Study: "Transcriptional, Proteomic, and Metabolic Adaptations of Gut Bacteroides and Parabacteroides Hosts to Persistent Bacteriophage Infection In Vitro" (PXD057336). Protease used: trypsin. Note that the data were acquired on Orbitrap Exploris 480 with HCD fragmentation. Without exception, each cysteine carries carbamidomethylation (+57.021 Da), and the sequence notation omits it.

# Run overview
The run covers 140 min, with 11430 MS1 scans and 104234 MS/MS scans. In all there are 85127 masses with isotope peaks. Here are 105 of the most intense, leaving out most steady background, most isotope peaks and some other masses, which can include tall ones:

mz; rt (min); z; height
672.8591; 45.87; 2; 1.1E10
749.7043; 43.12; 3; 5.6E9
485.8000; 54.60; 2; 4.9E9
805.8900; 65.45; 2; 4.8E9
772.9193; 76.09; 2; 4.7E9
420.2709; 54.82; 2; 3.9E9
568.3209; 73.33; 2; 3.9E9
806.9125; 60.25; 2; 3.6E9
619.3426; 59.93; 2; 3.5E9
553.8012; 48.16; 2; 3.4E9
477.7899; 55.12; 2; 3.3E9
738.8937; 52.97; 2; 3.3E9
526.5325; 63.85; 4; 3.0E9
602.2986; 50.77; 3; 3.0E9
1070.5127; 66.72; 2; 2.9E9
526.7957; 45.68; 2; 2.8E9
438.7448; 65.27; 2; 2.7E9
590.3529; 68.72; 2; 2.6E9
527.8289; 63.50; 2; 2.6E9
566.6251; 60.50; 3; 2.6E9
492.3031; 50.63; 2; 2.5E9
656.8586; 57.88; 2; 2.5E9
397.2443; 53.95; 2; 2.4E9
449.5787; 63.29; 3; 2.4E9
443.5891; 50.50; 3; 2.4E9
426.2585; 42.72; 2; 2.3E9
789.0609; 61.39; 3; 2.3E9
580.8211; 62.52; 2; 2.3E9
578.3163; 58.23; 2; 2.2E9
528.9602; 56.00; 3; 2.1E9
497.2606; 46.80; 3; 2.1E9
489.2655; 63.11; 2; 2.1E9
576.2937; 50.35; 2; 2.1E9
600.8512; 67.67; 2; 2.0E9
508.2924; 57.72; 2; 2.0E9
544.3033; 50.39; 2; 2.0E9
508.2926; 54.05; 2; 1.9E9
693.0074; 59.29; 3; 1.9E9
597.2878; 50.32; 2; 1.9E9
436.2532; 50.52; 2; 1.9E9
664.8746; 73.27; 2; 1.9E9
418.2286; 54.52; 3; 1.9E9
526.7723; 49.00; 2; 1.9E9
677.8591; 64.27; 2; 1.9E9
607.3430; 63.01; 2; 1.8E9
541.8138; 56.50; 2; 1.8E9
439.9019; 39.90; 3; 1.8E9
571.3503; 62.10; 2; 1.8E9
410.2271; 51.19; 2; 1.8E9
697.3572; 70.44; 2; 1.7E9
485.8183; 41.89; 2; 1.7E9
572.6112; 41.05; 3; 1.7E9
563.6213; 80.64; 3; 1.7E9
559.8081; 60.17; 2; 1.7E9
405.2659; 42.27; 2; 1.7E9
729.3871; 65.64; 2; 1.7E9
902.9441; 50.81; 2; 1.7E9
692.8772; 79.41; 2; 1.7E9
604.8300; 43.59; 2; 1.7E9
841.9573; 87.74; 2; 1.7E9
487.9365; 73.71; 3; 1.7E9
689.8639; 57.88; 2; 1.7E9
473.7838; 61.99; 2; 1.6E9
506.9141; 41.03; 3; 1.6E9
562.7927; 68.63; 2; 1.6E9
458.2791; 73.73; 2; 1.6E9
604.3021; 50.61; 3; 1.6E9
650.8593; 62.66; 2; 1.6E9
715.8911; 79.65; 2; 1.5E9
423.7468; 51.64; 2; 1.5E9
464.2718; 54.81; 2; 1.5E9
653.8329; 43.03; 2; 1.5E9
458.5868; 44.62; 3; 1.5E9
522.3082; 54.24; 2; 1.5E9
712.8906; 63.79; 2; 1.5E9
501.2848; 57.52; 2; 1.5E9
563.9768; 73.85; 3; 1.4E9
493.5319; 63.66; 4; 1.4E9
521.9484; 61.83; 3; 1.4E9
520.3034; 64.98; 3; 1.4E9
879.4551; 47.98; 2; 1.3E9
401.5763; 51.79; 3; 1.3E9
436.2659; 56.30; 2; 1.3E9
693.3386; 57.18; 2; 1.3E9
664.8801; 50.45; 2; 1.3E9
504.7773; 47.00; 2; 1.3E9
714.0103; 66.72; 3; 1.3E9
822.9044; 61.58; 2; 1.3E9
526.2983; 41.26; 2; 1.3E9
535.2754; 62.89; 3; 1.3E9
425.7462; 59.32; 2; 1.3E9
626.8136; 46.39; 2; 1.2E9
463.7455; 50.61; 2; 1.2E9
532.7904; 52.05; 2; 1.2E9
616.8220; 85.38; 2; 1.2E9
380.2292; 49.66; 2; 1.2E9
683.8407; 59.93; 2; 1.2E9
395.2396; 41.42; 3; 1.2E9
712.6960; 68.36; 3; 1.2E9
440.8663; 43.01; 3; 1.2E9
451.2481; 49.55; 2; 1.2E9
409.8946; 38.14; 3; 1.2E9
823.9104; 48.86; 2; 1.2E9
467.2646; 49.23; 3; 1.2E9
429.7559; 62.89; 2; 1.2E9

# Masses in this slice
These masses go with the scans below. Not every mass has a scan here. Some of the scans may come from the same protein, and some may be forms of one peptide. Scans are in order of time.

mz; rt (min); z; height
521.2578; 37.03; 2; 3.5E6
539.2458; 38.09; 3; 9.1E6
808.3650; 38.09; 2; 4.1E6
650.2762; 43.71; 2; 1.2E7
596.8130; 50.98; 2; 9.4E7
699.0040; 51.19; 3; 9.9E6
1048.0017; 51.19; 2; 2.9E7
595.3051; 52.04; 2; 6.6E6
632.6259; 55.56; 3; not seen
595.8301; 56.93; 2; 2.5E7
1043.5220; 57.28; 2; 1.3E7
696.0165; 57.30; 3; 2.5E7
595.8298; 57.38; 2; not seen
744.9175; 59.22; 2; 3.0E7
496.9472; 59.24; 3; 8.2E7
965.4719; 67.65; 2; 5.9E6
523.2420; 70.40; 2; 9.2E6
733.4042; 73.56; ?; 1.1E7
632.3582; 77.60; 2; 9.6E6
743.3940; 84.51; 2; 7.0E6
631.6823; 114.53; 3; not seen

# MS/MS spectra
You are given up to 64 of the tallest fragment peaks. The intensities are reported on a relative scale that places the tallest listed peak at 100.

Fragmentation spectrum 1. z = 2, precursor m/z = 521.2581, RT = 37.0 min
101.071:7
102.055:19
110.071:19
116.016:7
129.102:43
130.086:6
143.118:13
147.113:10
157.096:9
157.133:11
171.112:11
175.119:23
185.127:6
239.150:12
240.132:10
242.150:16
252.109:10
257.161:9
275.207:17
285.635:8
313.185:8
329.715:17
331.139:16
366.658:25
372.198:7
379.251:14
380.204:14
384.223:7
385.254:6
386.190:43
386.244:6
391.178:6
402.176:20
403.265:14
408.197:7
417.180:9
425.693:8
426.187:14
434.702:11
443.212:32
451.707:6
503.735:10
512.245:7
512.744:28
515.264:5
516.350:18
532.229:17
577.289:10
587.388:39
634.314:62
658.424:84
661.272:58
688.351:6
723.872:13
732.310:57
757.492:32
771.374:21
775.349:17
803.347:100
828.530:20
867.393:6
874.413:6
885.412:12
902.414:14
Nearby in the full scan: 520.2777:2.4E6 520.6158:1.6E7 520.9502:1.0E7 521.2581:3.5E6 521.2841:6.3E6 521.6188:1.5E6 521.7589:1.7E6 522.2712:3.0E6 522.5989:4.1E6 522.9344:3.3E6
Best match: GVNHGSLSDR (99%)
Fragment ions: 110.071 imm(H) | 129.102 a(2) | 157.096 b(2) | 175.119 y(1) | 380.204 a(4) | 386.190 y(7)^2 | 391.178 b(4)-17 | 408.197 b(4) | 425.693 b(9)-17^2 | 434.702 y(8)-17^2 | 443.212 y(8)^2 | 512.245 precursor-18^2 | 512.744 precursor-17^2 | 577.289 y(5) | 634.314 y(6) | 771.374 y(7) | 867.393 b(9) | 885.412 y(8)

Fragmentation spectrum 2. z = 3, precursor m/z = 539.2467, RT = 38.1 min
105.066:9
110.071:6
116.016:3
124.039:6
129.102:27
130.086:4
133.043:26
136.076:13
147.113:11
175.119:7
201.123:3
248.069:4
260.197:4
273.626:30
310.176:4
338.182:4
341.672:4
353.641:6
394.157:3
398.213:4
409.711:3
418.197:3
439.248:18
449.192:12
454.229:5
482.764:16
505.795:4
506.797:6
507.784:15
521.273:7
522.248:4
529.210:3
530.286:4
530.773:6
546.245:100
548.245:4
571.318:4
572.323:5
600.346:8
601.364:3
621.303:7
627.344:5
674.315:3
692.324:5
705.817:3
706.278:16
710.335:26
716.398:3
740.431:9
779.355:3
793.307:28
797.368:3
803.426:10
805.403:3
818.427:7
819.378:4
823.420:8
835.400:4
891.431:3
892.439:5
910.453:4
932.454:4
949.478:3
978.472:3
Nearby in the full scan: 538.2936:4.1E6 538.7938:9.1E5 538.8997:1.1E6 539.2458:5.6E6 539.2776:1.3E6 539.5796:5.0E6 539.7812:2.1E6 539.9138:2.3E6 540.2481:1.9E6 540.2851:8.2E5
Best match: TSKTEYISCPGCGR (90%)
Fragment ions: 133.043 imm(C(cam)) | 136.076 imm(Y) | 175.119 y(1) | 201.123 int(IS) | 248.069 int(SC) | 273.626 y(5)^2 | 353.641 y(6)^2 | 449.192 y(4) | 546.245 y(5) | 692.324 b(6)-18 | 706.278 y(6) | 710.335 b(6) | 793.307 y(7) | 805.403 b(7)-18 | 823.420 b(7) | 892.439 b(8)-18 | 910.453 b(8)

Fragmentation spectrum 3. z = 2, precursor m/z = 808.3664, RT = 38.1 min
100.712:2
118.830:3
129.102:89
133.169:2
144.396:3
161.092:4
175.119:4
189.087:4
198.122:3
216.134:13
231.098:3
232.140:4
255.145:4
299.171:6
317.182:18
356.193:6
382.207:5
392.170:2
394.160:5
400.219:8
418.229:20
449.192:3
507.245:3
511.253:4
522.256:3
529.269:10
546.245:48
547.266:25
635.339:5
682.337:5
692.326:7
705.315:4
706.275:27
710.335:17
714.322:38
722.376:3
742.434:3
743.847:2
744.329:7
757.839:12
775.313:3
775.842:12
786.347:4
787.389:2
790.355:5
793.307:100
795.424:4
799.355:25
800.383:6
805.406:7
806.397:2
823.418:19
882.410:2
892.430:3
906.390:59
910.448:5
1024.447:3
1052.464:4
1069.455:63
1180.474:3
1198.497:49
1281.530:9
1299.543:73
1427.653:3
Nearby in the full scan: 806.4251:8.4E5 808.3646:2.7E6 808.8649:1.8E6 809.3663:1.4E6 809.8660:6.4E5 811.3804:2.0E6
Same neutral mass as scan 2, in a different charge state and at about the same time. Recurring here: scan 2's b(6), b(7), b(8), y(1), y(4), y(5), y(6) and y(7).
Best match: TSKTEYISCPGCGR (99%)
Fragment ions: 161.092 a(2) | 175.119 y(1) | 189.087 b(2) | 198.122 int(SK-18) | 216.134 int(SK) | 231.098 int(TE) | 232.140 y(2) | 299.171 b(3)-18 | 317.182 b(3) | 392.170 y(3) | 394.160 int(TEY) | 400.219 b(4)-18 | 418.229 b(4) | 449.192 y(4) | 507.245 int(TEYI) | 522.256 int(KTEY) | 546.245 y(5) | 547.266 b(5) | 682.337 a(6) | 692.326 b(6)-18 | 705.315 y(12)-18^2 | 706.275 y(6) | 710.335 b(6) | 714.322 y(12)^2 | 757.839 y(13)^2 | 793.307 y(7) | 795.424 a(7) | 799.355 precursor-18^2 | 805.406 b(7)-18 | 806.397 b(7)-17 | 823.418 b(7) | 906.390 y(8) | 910.448 b(8) | 1052.464 b(9)-18 | 1069.455 y(9) | 1198.497 y(10) | 1281.530 y(11)-18 | 1299.543 y(11)

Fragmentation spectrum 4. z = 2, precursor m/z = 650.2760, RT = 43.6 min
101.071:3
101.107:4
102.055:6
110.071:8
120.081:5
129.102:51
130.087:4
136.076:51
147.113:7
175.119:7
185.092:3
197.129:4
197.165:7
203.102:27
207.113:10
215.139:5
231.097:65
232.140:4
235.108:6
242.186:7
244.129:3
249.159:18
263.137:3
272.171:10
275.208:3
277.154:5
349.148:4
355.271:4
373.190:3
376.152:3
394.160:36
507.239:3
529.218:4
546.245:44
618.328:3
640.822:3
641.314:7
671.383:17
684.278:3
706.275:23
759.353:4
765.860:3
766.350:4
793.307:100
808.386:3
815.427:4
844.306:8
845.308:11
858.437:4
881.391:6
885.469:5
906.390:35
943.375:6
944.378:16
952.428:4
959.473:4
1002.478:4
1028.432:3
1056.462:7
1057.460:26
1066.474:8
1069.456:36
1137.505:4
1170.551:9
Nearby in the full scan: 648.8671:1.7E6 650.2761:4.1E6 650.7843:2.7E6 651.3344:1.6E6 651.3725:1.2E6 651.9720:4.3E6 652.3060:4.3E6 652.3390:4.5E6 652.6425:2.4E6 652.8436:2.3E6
Compared with scan 3, this peptide measures about 316.18 Da lighter. The peaks in common include scan 3's y(1), y(2), y(5), y(6), y(7), y(8) and y(9). Moved by the same mass: scan 3's b(6) to 394.160 (b(3) here), b(7) to 507.239 (b(4) here).
Best match: TEYISCPGCGR (99%)
Fragment ions: 102.055 imm(E) | 136.076 imm(Y) | 175.119 y(1) | 203.102 a(2) | 231.097 b(2) | 232.140 y(2) | 249.159 int(YI-28) | 277.154 int(YI) | 376.152 b(3)-18 | 394.160 b(3) | 507.239 b(4) | 529.218 y(5)-17 | 546.245 y(5) | 706.275 y(6) | 793.307 y(7) | 906.390 y(8) | 1069.456 y(9)
Another precursor seems to contribute: KIIVCEYCGR (2+), giving 242.186 b(2) | 355.271 b(3) | 684.278 y(5) | 844.306 y(6) | 943.375 y(7) | 1056.462 y(8)

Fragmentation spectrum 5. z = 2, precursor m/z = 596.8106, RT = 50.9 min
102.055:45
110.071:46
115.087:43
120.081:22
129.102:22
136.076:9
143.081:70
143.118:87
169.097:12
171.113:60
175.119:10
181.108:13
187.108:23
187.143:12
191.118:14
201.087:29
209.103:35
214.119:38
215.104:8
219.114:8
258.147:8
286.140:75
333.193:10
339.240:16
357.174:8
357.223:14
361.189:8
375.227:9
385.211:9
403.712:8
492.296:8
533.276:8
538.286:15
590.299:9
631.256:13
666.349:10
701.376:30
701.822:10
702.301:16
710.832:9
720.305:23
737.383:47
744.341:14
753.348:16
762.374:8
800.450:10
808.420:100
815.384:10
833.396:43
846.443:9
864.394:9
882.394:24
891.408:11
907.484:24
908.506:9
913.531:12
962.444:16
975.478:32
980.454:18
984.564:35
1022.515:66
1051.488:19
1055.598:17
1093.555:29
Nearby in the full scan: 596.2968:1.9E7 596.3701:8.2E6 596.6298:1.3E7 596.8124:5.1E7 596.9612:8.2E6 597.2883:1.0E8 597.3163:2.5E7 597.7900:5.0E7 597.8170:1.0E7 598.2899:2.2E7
Best match: VADVAAQYVEK (90%)
Fragment ions: 102.055 imm(E) | 129.102 y(1)-18 | 136.076 imm(Y) | 143.118 a(2) | 171.113 b(2) | 258.147 a(3) | 286.140 b(3) | 357.174 int(ADVA) | 375.227 y(3) | 385.211 b(4) | 538.286 y(4) | 666.349 y(5) | 737.383 y(6) | 808.420 y(7) | 907.484 y(8) | 1022.515 y(9) | 1093.555 y(10)
Another precursor seems to contribute: HAALVPMQVAR (2+), giving 175.119 y(1) | 209.103 b(2) | 492.296 b(5) | 701.376 y(6) | 800.450 y(7) | 913.531 y(8) | 984.564 y(9) | 1055.598 y(10)

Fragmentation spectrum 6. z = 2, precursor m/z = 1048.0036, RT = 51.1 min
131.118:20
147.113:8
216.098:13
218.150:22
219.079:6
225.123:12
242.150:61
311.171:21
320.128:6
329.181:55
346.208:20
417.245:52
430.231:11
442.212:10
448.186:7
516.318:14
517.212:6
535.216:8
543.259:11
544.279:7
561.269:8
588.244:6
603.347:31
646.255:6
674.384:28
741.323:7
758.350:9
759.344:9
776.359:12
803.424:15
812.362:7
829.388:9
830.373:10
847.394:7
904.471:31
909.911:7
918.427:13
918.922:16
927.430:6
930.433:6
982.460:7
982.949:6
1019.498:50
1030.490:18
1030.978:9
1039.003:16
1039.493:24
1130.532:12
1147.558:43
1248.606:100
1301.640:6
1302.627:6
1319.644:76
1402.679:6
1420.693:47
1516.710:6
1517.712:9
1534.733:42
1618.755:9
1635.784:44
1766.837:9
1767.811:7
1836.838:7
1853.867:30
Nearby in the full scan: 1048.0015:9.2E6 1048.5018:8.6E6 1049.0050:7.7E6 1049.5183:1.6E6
Best match: IQSMTNTATQDTEASVAQAK (99%)
Fragment ions: 147.113 y(1) | 216.098 int(QS) | 218.150 y(2) | 219.079 int(SM) | 225.123 b(2)-17 | 242.150 b(2) | 311.171 b(3)-18 | 320.128 int(SMT) | 329.181 b(3) | 346.208 y(3) | 417.245 y(4) | 442.212 b(4)-18 | 448.186 int(QSMT) | 516.318 y(5) | 543.259 b(5)-18 | 561.269 b(5) | 603.347 y(6) | 674.384 y(7) | 758.350 b(7)-18 | 776.359 b(7) | 803.424 y(8) | 829.388 b(8)-18 | 830.373 b(8)-17 | 847.394 b(8) | 904.471 y(9) | 918.427 y(18)-18^2 | 918.922 y(18)-17^2 | 927.430 y(18)^2 | 930.433 b(9)-18 | 982.460 y(19)-18^2 | 982.949 y(19)-17^2 | 1019.498 y(10) | 1039.003 precursor-18^2 | 1039.493 precursor-17^2 | 1130.532 y(11)-17 | 1147.558 y(11) | 1248.606 y(12) | 1301.640 y(13)-18 | 1302.627 y(13)-17 | 1319.644 y(13) | 1402.679 y(14)-18 | 1420.693 y(14) | 1516.710 y(15)-18 | 1517.712 y(15)-17 | 1534.733 y(15) | 1618.755 y(16)-17 | 1635.784 y(16) | 1836.838 y(18)-17 | 1853.867 y(18)

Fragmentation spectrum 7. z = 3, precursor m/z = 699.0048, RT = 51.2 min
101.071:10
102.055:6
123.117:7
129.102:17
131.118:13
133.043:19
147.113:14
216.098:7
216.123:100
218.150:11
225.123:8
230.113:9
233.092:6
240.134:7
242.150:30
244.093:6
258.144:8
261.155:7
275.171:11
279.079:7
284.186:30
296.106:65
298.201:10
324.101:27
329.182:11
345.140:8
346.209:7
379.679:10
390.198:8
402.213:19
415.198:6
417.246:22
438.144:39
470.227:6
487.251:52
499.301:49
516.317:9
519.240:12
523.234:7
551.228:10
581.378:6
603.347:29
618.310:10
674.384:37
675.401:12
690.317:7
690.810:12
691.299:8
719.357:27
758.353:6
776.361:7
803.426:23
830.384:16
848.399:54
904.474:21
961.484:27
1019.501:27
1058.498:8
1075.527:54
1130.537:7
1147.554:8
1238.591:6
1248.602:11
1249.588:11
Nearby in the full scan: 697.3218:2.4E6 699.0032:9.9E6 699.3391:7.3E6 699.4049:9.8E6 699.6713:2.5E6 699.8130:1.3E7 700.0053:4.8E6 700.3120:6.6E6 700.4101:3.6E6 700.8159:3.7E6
Same neutral mass as scan 6, in a different charge state and at about the same time. Shared peaks include scan 6's y(5), y(6), y(7), y(8), y(9), y(10), y(11) and y(12).
Best match: IQSMTNTATQDTEASVAQAK (99%)
Fragment ions: 101.071 imm(Q) | 102.055 imm(E) | 129.102 y(1)-18 | 147.113 y(1) | 218.150 y(2) | 225.123 b(2)-17 | 240.134 int(ASV-18) | 242.150 b(2) | 258.144 int(ASV) | 329.182 b(3) | 345.140 int(TQD) | 346.209 y(3) | 402.213 y(8)^2 | 417.246 y(4) | 516.317 y(5) | 603.347 y(6) | 674.384 y(7) | 758.353 b(7)-18 | 776.361 b(7) | 803.426 y(8) | 904.474 y(9) | 1019.501 y(10) | 1058.498 b(10)-18 | 1130.537 y(11)-17 | 1147.554 y(11) | 1248.602 y(12)
Another precursor seems to contribute: CYNIETVEDQK (2+), giving 275.171 y(2) | 324.101 b(2) | 390.198 y(3) | 438.144 b(3) | 519.240 y(4) | 551.228 b(4) | 618.310 y(5) | 719.357 y(6) | 848.399 y(7) | 961.484 y(8) | 1075.527 y(9) | 1238.591 y(10)

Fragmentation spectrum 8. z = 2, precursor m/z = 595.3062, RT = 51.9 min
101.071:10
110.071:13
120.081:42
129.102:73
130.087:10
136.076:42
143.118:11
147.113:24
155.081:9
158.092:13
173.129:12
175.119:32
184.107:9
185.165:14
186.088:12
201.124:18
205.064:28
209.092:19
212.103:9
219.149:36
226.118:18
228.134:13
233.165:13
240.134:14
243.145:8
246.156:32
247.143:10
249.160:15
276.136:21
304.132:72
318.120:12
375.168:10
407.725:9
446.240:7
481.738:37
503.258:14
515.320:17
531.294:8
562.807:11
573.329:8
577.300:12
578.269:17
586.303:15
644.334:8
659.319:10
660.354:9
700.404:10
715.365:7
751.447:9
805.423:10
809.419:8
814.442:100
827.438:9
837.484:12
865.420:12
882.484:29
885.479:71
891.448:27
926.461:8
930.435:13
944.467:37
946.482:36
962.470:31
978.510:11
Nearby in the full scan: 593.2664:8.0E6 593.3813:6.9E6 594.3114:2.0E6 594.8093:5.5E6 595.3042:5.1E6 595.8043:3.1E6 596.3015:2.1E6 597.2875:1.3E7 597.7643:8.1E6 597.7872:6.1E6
Best match: INPGNYVDAAR (70%) or M[Oxidation]GVAPTISGPSR as its M+1 isotope (10%) or something unlisted (20%)
More than one peptide fits the precursor and some of the fragments.
Fragment ions for the first candidate: 136.076 imm(Y) | 158.092 y(1)-17 | 175.119 y(1) | 228.134 b(2) | 246.156 y(2) | 481.738 y(9)^2 | 531.294 y(5) | 586.303 precursor-18^2 | 659.319 b(6) | 865.420 y(8) | 944.467 y(9)-18 | 962.470 y(9)

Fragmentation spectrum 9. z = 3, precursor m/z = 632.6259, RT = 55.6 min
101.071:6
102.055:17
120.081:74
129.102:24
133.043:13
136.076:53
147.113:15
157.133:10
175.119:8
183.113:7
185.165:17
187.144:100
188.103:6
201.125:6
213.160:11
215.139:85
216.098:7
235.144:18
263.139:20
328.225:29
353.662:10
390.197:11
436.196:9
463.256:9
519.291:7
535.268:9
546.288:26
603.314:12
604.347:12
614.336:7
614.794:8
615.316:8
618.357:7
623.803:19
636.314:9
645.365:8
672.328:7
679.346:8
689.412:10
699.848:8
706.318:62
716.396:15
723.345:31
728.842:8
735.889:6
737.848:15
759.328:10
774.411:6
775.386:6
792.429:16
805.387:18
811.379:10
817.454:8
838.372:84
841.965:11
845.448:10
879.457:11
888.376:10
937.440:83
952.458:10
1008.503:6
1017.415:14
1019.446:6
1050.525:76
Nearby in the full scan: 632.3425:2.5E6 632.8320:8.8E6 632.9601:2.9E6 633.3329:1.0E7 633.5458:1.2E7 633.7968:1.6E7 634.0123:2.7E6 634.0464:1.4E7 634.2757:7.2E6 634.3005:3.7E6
Best match: HLEYTDEEYAQELQK (90%)
Fragment ions: 101.071 imm(Q) | 102.055 imm(E) | 129.102 y(1)-18 | 136.076 imm(Y) | 147.113 y(1) | 645.365 y(5) | 716.396 y(6) | 759.328 b(6) | 879.457 y(7) | 888.376 b(7) | 1008.503 y(8) | 1017.415 b(8)
Another precursor seems to contribute: TIIVDSTVTCR (2+), giving 175.119 y(1) | 215.139 b(2) | 328.225 b(3) | 436.196 y(3) | 535.268 y(4) | 636.314 y(5) | 723.345 y(6) | 838.372 y(7) | 937.440 y(8) | 1050.525 y(9)

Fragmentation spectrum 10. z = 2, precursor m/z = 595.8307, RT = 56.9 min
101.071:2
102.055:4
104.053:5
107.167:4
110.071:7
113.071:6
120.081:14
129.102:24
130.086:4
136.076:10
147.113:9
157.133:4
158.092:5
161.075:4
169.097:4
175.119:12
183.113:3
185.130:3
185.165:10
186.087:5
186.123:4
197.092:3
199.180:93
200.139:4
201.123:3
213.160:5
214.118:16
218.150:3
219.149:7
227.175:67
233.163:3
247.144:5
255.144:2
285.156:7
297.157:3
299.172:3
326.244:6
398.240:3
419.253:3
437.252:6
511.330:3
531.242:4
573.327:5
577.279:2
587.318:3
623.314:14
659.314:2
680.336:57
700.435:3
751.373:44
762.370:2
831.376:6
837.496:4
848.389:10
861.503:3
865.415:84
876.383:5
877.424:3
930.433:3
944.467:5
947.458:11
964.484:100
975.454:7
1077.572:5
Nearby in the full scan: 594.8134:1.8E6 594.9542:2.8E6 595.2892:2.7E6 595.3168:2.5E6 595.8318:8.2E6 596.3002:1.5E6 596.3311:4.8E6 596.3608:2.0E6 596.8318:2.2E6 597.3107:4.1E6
Best match: LIVNAGGEYVR (99%)
Fragment ions: 102.055 imm(E) | 136.076 imm(Y) | 158.092 y(1)-17 | 175.119 y(1) | 185.165 int(IV-28) | 186.087 int(NA) | 186.123 int(VN-28) | 199.180 a(2) | 213.160 int(IV) | 214.118 int(VN) | 227.175 b(2) | 285.156 int(VNA) | 326.244 b(3) | 398.240 int(IVNA) | 437.252 y(3) | 587.318 precursor-17^2 | 623.314 y(5) | 680.336 y(6) | 751.373 y(7) | 848.389 y(8)-17 | 865.415 y(8) | 947.458 y(9)-17 | 964.484 y(9) | 1077.572 y(10)

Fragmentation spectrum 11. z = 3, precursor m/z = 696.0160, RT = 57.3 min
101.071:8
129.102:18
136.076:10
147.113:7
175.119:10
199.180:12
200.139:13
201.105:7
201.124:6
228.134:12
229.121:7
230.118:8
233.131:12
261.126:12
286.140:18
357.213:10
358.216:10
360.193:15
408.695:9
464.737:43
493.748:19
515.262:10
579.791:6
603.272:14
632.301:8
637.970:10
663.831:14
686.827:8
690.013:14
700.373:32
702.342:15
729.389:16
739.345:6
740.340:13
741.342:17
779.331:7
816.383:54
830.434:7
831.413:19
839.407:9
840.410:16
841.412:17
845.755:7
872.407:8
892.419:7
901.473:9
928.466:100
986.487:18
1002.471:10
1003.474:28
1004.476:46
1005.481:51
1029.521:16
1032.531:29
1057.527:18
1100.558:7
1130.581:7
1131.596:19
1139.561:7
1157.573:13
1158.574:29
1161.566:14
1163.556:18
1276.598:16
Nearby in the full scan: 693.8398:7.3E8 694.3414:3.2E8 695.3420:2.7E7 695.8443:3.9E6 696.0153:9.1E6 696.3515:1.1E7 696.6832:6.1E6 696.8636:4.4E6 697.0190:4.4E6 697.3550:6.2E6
Best match: RETSEVNIGATPMGGSNPIR (99%)
Fragment ions: 175.119 y(1) | 200.139 int(NI-28) | 228.134 int(NI) | 408.695 b(7)^2 | 464.737 y(9)^2 | 493.748 b(9)^2 | 515.262 y(10)^2 | 579.791 b(11)^2 | 603.272 b(5) | 690.013 precursor-18^3 | 700.373 y(7) | 702.342 b(6) | 816.383 b(7) | 831.413 y(8) | 841.412 y(17)-18^2 | 928.466 y(9) | 986.487 b(9) | 1029.521 y(10) | 1057.527 b(10) | 1100.558 y(11) | 1130.581 a(11) | 1139.561 y(12)-18 | 1157.573 y(12) | 1158.574 b(11)
Another precursor seems to contribute: M[Oxidation]LVTTTPTIEGGR (2+), giving 261.126 b(2) | 360.193 b(3) | 729.389 y(7) | 830.434 y(8) | 1032.531 y(10) | 1131.596 y(11)

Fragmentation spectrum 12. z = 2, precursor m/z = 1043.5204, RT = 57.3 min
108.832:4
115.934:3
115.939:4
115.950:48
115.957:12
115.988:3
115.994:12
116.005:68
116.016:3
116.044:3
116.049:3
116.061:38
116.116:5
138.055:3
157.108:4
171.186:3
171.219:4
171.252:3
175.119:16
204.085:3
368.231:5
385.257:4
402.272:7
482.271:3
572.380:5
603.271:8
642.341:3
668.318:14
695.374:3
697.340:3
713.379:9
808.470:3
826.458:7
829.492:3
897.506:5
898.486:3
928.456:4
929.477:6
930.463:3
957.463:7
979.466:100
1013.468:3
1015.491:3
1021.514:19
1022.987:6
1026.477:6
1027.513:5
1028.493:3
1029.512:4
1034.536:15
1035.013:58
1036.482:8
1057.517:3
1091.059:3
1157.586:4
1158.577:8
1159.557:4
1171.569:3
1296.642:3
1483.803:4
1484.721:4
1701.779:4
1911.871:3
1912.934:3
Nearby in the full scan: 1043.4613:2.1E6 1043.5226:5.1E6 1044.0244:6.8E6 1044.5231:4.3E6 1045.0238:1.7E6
Same neutral mass as scan 11, at another charge and at about the same time. Recurring here: that scan's b(5), b(10), b(11), y(1), y(9), y(10) and y(12).
Best match: RETSEVNIGATPMGGSNPIR (90%)
Fragment ions: 157.108 y(1)-18 | 175.119 y(1) | 368.231 y(3)-17 | 385.257 y(3) | 482.271 y(4)-17 | 603.271 b(5) | 928.456 y(9) | 929.477 b(8) | 1029.512 y(10) | 1034.536 precursor-18^2 | 1035.013 precursor-17^2 | 1057.517 b(10) | 1157.586 y(12) | 1158.577 b(11) | 1701.779 b(17) | 1912.934 y(19)-17

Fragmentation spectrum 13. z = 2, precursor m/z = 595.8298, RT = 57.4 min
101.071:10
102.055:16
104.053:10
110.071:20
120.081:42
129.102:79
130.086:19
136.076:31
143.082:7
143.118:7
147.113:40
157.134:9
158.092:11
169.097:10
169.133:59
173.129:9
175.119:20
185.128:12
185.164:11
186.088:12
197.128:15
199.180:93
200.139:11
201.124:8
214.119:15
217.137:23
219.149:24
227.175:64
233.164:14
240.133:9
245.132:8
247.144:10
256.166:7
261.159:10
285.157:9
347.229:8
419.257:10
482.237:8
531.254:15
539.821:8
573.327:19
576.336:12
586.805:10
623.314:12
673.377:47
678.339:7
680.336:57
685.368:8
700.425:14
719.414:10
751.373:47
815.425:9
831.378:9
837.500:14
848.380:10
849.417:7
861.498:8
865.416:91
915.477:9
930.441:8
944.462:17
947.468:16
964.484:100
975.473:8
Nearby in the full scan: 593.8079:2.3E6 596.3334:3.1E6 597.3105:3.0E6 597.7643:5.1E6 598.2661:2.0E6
The same precursor as scan 10. Recurring here: that scan's b(2), y(1), y(5), y(6), y(7), y(8) and y(9).
Best match: LIVNAGGEYVR (99%)
Fragment ions: 102.055 imm(E) | 136.076 imm(Y) | 158.092 y(1)-17 | 175.119 y(1) | 186.088 int(NA) | 199.180 a(2) | 214.119 int(VN) | 227.175 b(2) | 285.157 int(VNA) | 623.314 y(5) | 680.336 y(6) | 751.373 y(7) | 865.416 y(8) | 964.484 y(9)

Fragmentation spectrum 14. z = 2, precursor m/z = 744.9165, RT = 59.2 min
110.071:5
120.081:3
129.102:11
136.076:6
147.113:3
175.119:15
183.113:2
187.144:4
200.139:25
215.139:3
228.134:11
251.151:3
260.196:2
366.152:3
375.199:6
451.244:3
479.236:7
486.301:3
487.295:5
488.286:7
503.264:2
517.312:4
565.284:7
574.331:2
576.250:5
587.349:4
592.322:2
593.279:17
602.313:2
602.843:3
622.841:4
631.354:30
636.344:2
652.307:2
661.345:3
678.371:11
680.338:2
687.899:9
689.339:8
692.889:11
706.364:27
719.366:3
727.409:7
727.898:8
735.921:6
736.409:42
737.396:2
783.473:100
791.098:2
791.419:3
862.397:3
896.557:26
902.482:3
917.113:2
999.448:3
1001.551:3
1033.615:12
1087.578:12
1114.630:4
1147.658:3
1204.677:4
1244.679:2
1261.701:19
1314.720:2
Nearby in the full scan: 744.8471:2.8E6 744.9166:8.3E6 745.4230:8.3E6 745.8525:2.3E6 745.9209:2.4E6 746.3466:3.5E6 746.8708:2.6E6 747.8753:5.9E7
Best match: NIGGNHLPVVIAER (99%)
Fragment ions: 110.071 imm(H) | 175.119 y(1) | 200.139 a(2) | 228.134 b(2) | 251.151 int(HL) | 366.152 int(GGNH) | 375.199 y(3) | 488.286 y(4) | 517.312 y(9)^2 | 565.284 a(6) | 574.331 y(10)^2 | 576.250 b(6)-17 | 587.349 y(5) | 593.279 b(6) | 602.843 y(11)^2 | 622.841 y(12)-17^2 | 631.354 y(12)^2 | 678.371 a(7) | 687.899 y(13)^2 | 689.339 b(7)-17 | 706.364 b(7) | 736.409 precursor-17^2 | 783.473 y(7) | 896.557 y(8) | 902.482 b(9) | 1001.551 b(10) | 1033.615 y(9) | 1114.630 b(11) | 1147.658 y(10) | 1204.677 y(11) | 1244.679 y(12)-17 | 1261.701 y(12) | 1314.720 b(13)

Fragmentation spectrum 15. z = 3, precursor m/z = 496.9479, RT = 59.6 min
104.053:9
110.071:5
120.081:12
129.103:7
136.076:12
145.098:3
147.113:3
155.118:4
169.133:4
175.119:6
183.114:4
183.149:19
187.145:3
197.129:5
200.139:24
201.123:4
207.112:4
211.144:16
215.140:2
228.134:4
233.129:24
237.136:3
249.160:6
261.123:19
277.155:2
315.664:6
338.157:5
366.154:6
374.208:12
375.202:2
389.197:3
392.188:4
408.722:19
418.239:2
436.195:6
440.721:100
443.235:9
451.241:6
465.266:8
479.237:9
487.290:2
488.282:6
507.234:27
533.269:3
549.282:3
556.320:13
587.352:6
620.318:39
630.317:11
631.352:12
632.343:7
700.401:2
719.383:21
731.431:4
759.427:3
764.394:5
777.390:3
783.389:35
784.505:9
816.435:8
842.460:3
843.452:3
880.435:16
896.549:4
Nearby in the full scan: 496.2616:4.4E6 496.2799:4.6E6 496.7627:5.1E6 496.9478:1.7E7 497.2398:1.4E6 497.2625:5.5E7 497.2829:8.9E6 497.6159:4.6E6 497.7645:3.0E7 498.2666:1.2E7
Same neutral mass as scan 14, at another charge and at about the same time. Shared peaks include scan 14's b(2), y(1), y(3), y(4), y(5), y(8) and y(12)^2.
Best match: NIGGNHLPVVIAER (90%)
Fragment ions: 110.071 imm(H) | 175.119 y(1) | 200.139 a(2) | 228.134 b(2) | 375.202 y(3) | 443.235 b(9)-17^2 | 488.282 y(4) | 587.352 y(5) | 631.352 y(12)^2 | 896.549 y(8)
Another precursor seems to contribute: LPYLANM[Oxidation]R (2+), giving 211.144 b(2) | 374.208 b(3) | 436.195 y(3) | 487.290 b(4) | 507.234 y(4) | 620.318 y(5) | 880.435 y(7)

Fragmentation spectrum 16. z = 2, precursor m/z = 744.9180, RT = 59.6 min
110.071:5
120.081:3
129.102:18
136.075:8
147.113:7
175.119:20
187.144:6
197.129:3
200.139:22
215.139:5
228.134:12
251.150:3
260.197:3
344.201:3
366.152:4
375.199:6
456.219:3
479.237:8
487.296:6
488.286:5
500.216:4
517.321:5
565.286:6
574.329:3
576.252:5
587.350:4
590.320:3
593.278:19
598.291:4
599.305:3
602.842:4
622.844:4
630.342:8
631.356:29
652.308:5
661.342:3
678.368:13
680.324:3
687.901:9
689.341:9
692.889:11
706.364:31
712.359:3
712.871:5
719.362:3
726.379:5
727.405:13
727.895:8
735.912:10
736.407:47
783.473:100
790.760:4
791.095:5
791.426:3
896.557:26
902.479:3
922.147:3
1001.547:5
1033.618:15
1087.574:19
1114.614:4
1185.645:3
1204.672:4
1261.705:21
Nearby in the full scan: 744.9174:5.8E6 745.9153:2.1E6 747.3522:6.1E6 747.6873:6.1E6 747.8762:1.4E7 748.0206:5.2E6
The same neutral mass as scan 15, at another charge and at about the same time. Shared peaks include that scan's b(2), y(1), y(3), y(4), y(5), y(8) and y(12)^2.
Best match: NIGGNHLPVVIAER (99%)
Fragment ions: 110.071 imm(H) | 175.119 y(1) | 197.129 int(PV) | 200.139 a(2) | 228.134 b(2) | 251.150 int(HL) | 366.152 int(GGNH) | 375.199 y(3) | 456.219 b(5) | 488.286 y(4) | 565.286 a(6) | 574.329 y(10)^2 | 576.252 b(6)-17 | 587.350 y(5) | 593.278 b(6) | 602.842 y(11)^2 | 622.844 y(12)-17^2 | 631.356 y(12)^2 | 678.368 a(7) | 687.901 y(13)^2 | 689.341 b(7)-17 | 706.364 b(7) | 735.912 precursor-18^2 | 736.407 precursor-17^2 | 783.473 y(7) | 896.557 y(8) | 902.479 b(9) | 1001.547 b(10) | 1033.618 y(9) | 1204.672 y(11) | 1261.705 y(12)

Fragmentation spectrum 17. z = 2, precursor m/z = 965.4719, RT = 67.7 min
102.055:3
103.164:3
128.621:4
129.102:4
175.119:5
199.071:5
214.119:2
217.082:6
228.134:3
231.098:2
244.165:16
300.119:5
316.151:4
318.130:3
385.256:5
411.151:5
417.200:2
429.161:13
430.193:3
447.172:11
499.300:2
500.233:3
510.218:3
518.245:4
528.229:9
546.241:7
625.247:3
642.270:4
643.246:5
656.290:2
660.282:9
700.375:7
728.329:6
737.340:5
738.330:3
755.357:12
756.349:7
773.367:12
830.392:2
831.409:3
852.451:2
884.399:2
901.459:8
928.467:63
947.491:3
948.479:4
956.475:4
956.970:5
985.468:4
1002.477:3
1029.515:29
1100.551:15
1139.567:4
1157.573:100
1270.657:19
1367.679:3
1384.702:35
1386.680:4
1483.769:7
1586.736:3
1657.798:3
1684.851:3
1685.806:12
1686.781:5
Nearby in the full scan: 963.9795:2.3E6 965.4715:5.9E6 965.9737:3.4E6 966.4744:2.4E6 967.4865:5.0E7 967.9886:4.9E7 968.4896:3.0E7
Relative to scan 11, this peptide measures about 156.10 Da lighter. Recurring here: scan 11's y(1), y(7), y(8), y(9), y(10), y(11) and y(12). Shifted by that mass: that scan's b(5) to 447.172 (b(4) here), b(6) to 546.241 (b(5) here), b(7) to 660.282 (b(6) here), b(9) to 830.392 (b(8) here), b(11) to 1002.477 (b(10) here).
Best match: ETSEVNIGATPMGGSNPIR (99%)
Fragment ions: 102.055 a(1) | 175.119 y(1) | 199.071 int(SE-18) | 214.119 int(VN) | 217.082 int(SE) | 228.134 int(NI) | 231.098 b(2) | 300.119 b(3)-18 | 316.151 int(SEV) | 318.130 b(3) | 385.256 y(3) | 417.200 int(TSEV) | 429.161 b(4)-18 | 430.193 int(SEVN) | 447.172 b(4) | 499.300 y(4) | 518.245 a(5) | 528.229 b(5)-18 | 546.241 b(5) | 642.270 b(6)-18 | 660.282 b(6) | 700.375 y(7) | 755.357 b(7)-18 | 773.367 b(7) | 830.392 b(8) | 831.409 y(8) | 884.399 b(9)-17 | 928.467 y(9) | 1002.477 b(10) | 1029.515 y(10) | 1100.551 y(11) | 1139.567 y(12)-18 | 1157.573 y(12) | 1270.657 y(13) | 1367.679 y(14)-17 | 1384.702 y(14) | 1483.769 y(15)

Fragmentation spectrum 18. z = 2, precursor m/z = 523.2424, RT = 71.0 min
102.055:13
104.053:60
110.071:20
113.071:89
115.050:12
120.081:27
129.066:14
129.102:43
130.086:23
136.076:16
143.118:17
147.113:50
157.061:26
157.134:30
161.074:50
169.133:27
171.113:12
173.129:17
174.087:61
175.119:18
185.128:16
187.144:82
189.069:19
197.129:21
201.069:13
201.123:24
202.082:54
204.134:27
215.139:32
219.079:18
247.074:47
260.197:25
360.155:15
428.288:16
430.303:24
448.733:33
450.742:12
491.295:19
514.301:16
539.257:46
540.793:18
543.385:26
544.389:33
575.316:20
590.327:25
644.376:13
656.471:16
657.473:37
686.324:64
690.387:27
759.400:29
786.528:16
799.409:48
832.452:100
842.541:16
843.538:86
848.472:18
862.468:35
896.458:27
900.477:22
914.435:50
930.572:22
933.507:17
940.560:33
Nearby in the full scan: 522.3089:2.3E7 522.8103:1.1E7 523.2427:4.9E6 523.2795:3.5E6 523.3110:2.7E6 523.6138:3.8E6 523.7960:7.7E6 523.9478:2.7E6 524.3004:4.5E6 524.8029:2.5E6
Best match: MDLFNYSR (99%)
Fragment ions: 104.053 imm(M) | 120.081 imm(F) | 136.076 imm(Y) | 175.119 y(1) | 219.079 a(2) | 247.074 b(2) | 360.155 b(3) | 539.257 y(4) | 686.324 y(5) | 799.409 y(6) | 914.435 y(7)

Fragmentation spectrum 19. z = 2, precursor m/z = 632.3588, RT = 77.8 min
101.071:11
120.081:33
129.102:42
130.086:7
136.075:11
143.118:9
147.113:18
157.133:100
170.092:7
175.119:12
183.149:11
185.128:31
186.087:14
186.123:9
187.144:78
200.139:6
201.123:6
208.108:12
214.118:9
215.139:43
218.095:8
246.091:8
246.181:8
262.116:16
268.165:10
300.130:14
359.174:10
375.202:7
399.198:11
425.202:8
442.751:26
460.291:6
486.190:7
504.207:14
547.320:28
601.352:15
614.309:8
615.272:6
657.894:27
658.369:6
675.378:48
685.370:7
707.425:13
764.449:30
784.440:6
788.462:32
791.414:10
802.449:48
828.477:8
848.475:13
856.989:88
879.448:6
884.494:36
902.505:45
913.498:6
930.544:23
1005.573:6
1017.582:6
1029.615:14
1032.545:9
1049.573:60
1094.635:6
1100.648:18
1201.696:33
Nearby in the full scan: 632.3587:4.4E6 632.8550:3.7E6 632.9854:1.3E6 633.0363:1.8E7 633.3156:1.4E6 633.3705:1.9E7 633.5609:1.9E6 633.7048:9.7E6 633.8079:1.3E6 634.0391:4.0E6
Best match: TLFNLQSTIAR (99%)
Fragment ions: 101.071 imm(Q) | 120.081 imm(F) | 175.119 y(1) | 187.144 a(2) | 215.139 b(2) | 375.202 int(LFN) | 442.751 y(8)-18^2 | 460.291 y(4) | 547.320 y(5) | 675.378 y(6) | 788.462 y(7) | 884.494 y(8)-18 | 902.505 y(8) | 1032.545 y(9)-17 | 1049.573 y(9)
Another precursor seems to contribute: AIGQNVLTAVKPSQLMVK (3+), giving 147.113 y(1) | 185.128 b(2) | 246.181 y(2) | 802.449 y(7) | 930.544 y(8) | 1029.615 y(9) | 1100.648 y(10) | 1201.696 y(11)

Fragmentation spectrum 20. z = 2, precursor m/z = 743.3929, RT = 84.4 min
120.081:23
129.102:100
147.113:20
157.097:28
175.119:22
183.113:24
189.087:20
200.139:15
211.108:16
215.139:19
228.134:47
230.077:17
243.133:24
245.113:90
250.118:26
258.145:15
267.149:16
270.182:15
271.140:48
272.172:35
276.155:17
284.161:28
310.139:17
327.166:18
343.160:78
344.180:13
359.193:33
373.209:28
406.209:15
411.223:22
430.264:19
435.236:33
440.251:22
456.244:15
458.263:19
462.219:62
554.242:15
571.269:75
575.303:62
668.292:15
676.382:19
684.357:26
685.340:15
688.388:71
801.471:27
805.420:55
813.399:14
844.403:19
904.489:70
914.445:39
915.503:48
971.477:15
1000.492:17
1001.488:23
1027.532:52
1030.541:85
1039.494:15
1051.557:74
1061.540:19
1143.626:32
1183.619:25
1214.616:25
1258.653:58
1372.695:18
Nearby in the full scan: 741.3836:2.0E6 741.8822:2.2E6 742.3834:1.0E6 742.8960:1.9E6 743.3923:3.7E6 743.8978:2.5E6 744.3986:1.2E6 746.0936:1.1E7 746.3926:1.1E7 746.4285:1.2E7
Best match: LNDLDNIILGEEK (99%)
Fragment ions: 129.102 y(1)-18 | 147.113 y(1) | 200.139 a(2) | 211.108 b(2)-17 | 228.134 b(2) | 258.145 y(2)-18 | 276.155 y(2) | 343.160 b(3) | 456.244 b(4) | 458.263 y(8)^2 | 462.219 y(4) | 554.242 b(5)-17 | 571.269 b(5) | 575.303 y(5) | 668.292 b(6)-17 | 688.388 y(6) | 801.471 y(7) | 1030.541 y(9) | 1143.626 y(10) | 1258.653 y(11) | 1372.695 y(12)
Another precursor seems to contribute: GVNYFVEQIYPR (2+), giving 157.097 b(2) | 175.119 y(1) | 271.140 b(3) | 272.172 y(2) | 435.236 y(3) | 676.382 y(5) | 805.420 y(6) | 904.489 y(7) | 1051.557 y(8) | 1214.616 y(9)

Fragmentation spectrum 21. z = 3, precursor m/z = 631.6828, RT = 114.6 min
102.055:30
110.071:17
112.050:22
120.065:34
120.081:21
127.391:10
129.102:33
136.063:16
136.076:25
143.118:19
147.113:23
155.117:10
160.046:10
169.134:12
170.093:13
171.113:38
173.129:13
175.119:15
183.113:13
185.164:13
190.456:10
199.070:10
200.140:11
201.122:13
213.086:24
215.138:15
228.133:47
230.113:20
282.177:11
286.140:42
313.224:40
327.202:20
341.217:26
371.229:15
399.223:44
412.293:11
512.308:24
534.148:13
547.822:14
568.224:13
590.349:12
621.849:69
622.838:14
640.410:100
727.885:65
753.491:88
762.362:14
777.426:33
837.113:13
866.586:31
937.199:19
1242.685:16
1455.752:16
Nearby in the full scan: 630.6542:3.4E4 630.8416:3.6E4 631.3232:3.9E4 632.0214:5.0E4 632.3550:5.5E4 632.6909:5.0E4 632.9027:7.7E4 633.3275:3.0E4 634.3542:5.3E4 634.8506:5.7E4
Best match: no confident match

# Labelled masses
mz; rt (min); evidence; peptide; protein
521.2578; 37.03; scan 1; GVNHGSLSDR; ispG
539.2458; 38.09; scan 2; TSKTEYISCPGCGR; ispG
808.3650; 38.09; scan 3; TSKTEYISCPGCGR; ispG
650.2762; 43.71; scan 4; TEYISCPGCGR; ispG
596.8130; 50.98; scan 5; VADVAAQYVEK; ispG
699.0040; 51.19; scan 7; IQSMTNTATQDTEASVAQAK; ispG
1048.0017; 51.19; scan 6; IQSMTNTATQDTEASVAQAK; ispG
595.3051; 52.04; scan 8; INPGNYVDAAR (uncertain); ispG, if the peptide is right
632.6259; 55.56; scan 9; HLEYTDEEYAQELQK; ispG
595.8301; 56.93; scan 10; LIVNAGGEYVR; ispG
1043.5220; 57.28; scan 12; RETSEVNIGATPMGGSNPIR; ispG
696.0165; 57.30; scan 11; RETSEVNIGATPMGGSNPIR; ispG
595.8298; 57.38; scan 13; LIVNAGGEYVR; ispG
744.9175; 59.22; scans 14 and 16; NIGGNHLPVVIAER; ispG
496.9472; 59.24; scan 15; NIGGNHLPVVIAER; ispG
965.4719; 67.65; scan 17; ETSEVNIGATPMGGSNPIR; ispG
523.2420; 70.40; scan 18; MDLFNYSR; ispG
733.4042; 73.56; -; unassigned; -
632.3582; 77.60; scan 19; TLFNLQSTIAR; ispG
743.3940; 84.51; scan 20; LNDLDNIILGEEK; Glycosyl hydrolase family 43 (A0A6N2WWW4)
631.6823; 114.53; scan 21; unassigned; -

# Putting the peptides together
- Scans 1, 2, 3, 4, 5, 6, 7, 9, 10, 11, 12, 13, 14, 15, 16, 17, 18 and 19: 12 peptides of 4-hydroxy-3-methylbut-2-en-1-yl diphosphate synthase (flavodoxin) (ispG, A0AB37MHH6, Bacteroides intestinalis). These scans cover residues 1-59, 97-107, 124-138, 160-169, 319-332 and 513-537 of its 613 residues. Scan 8 may belong here too.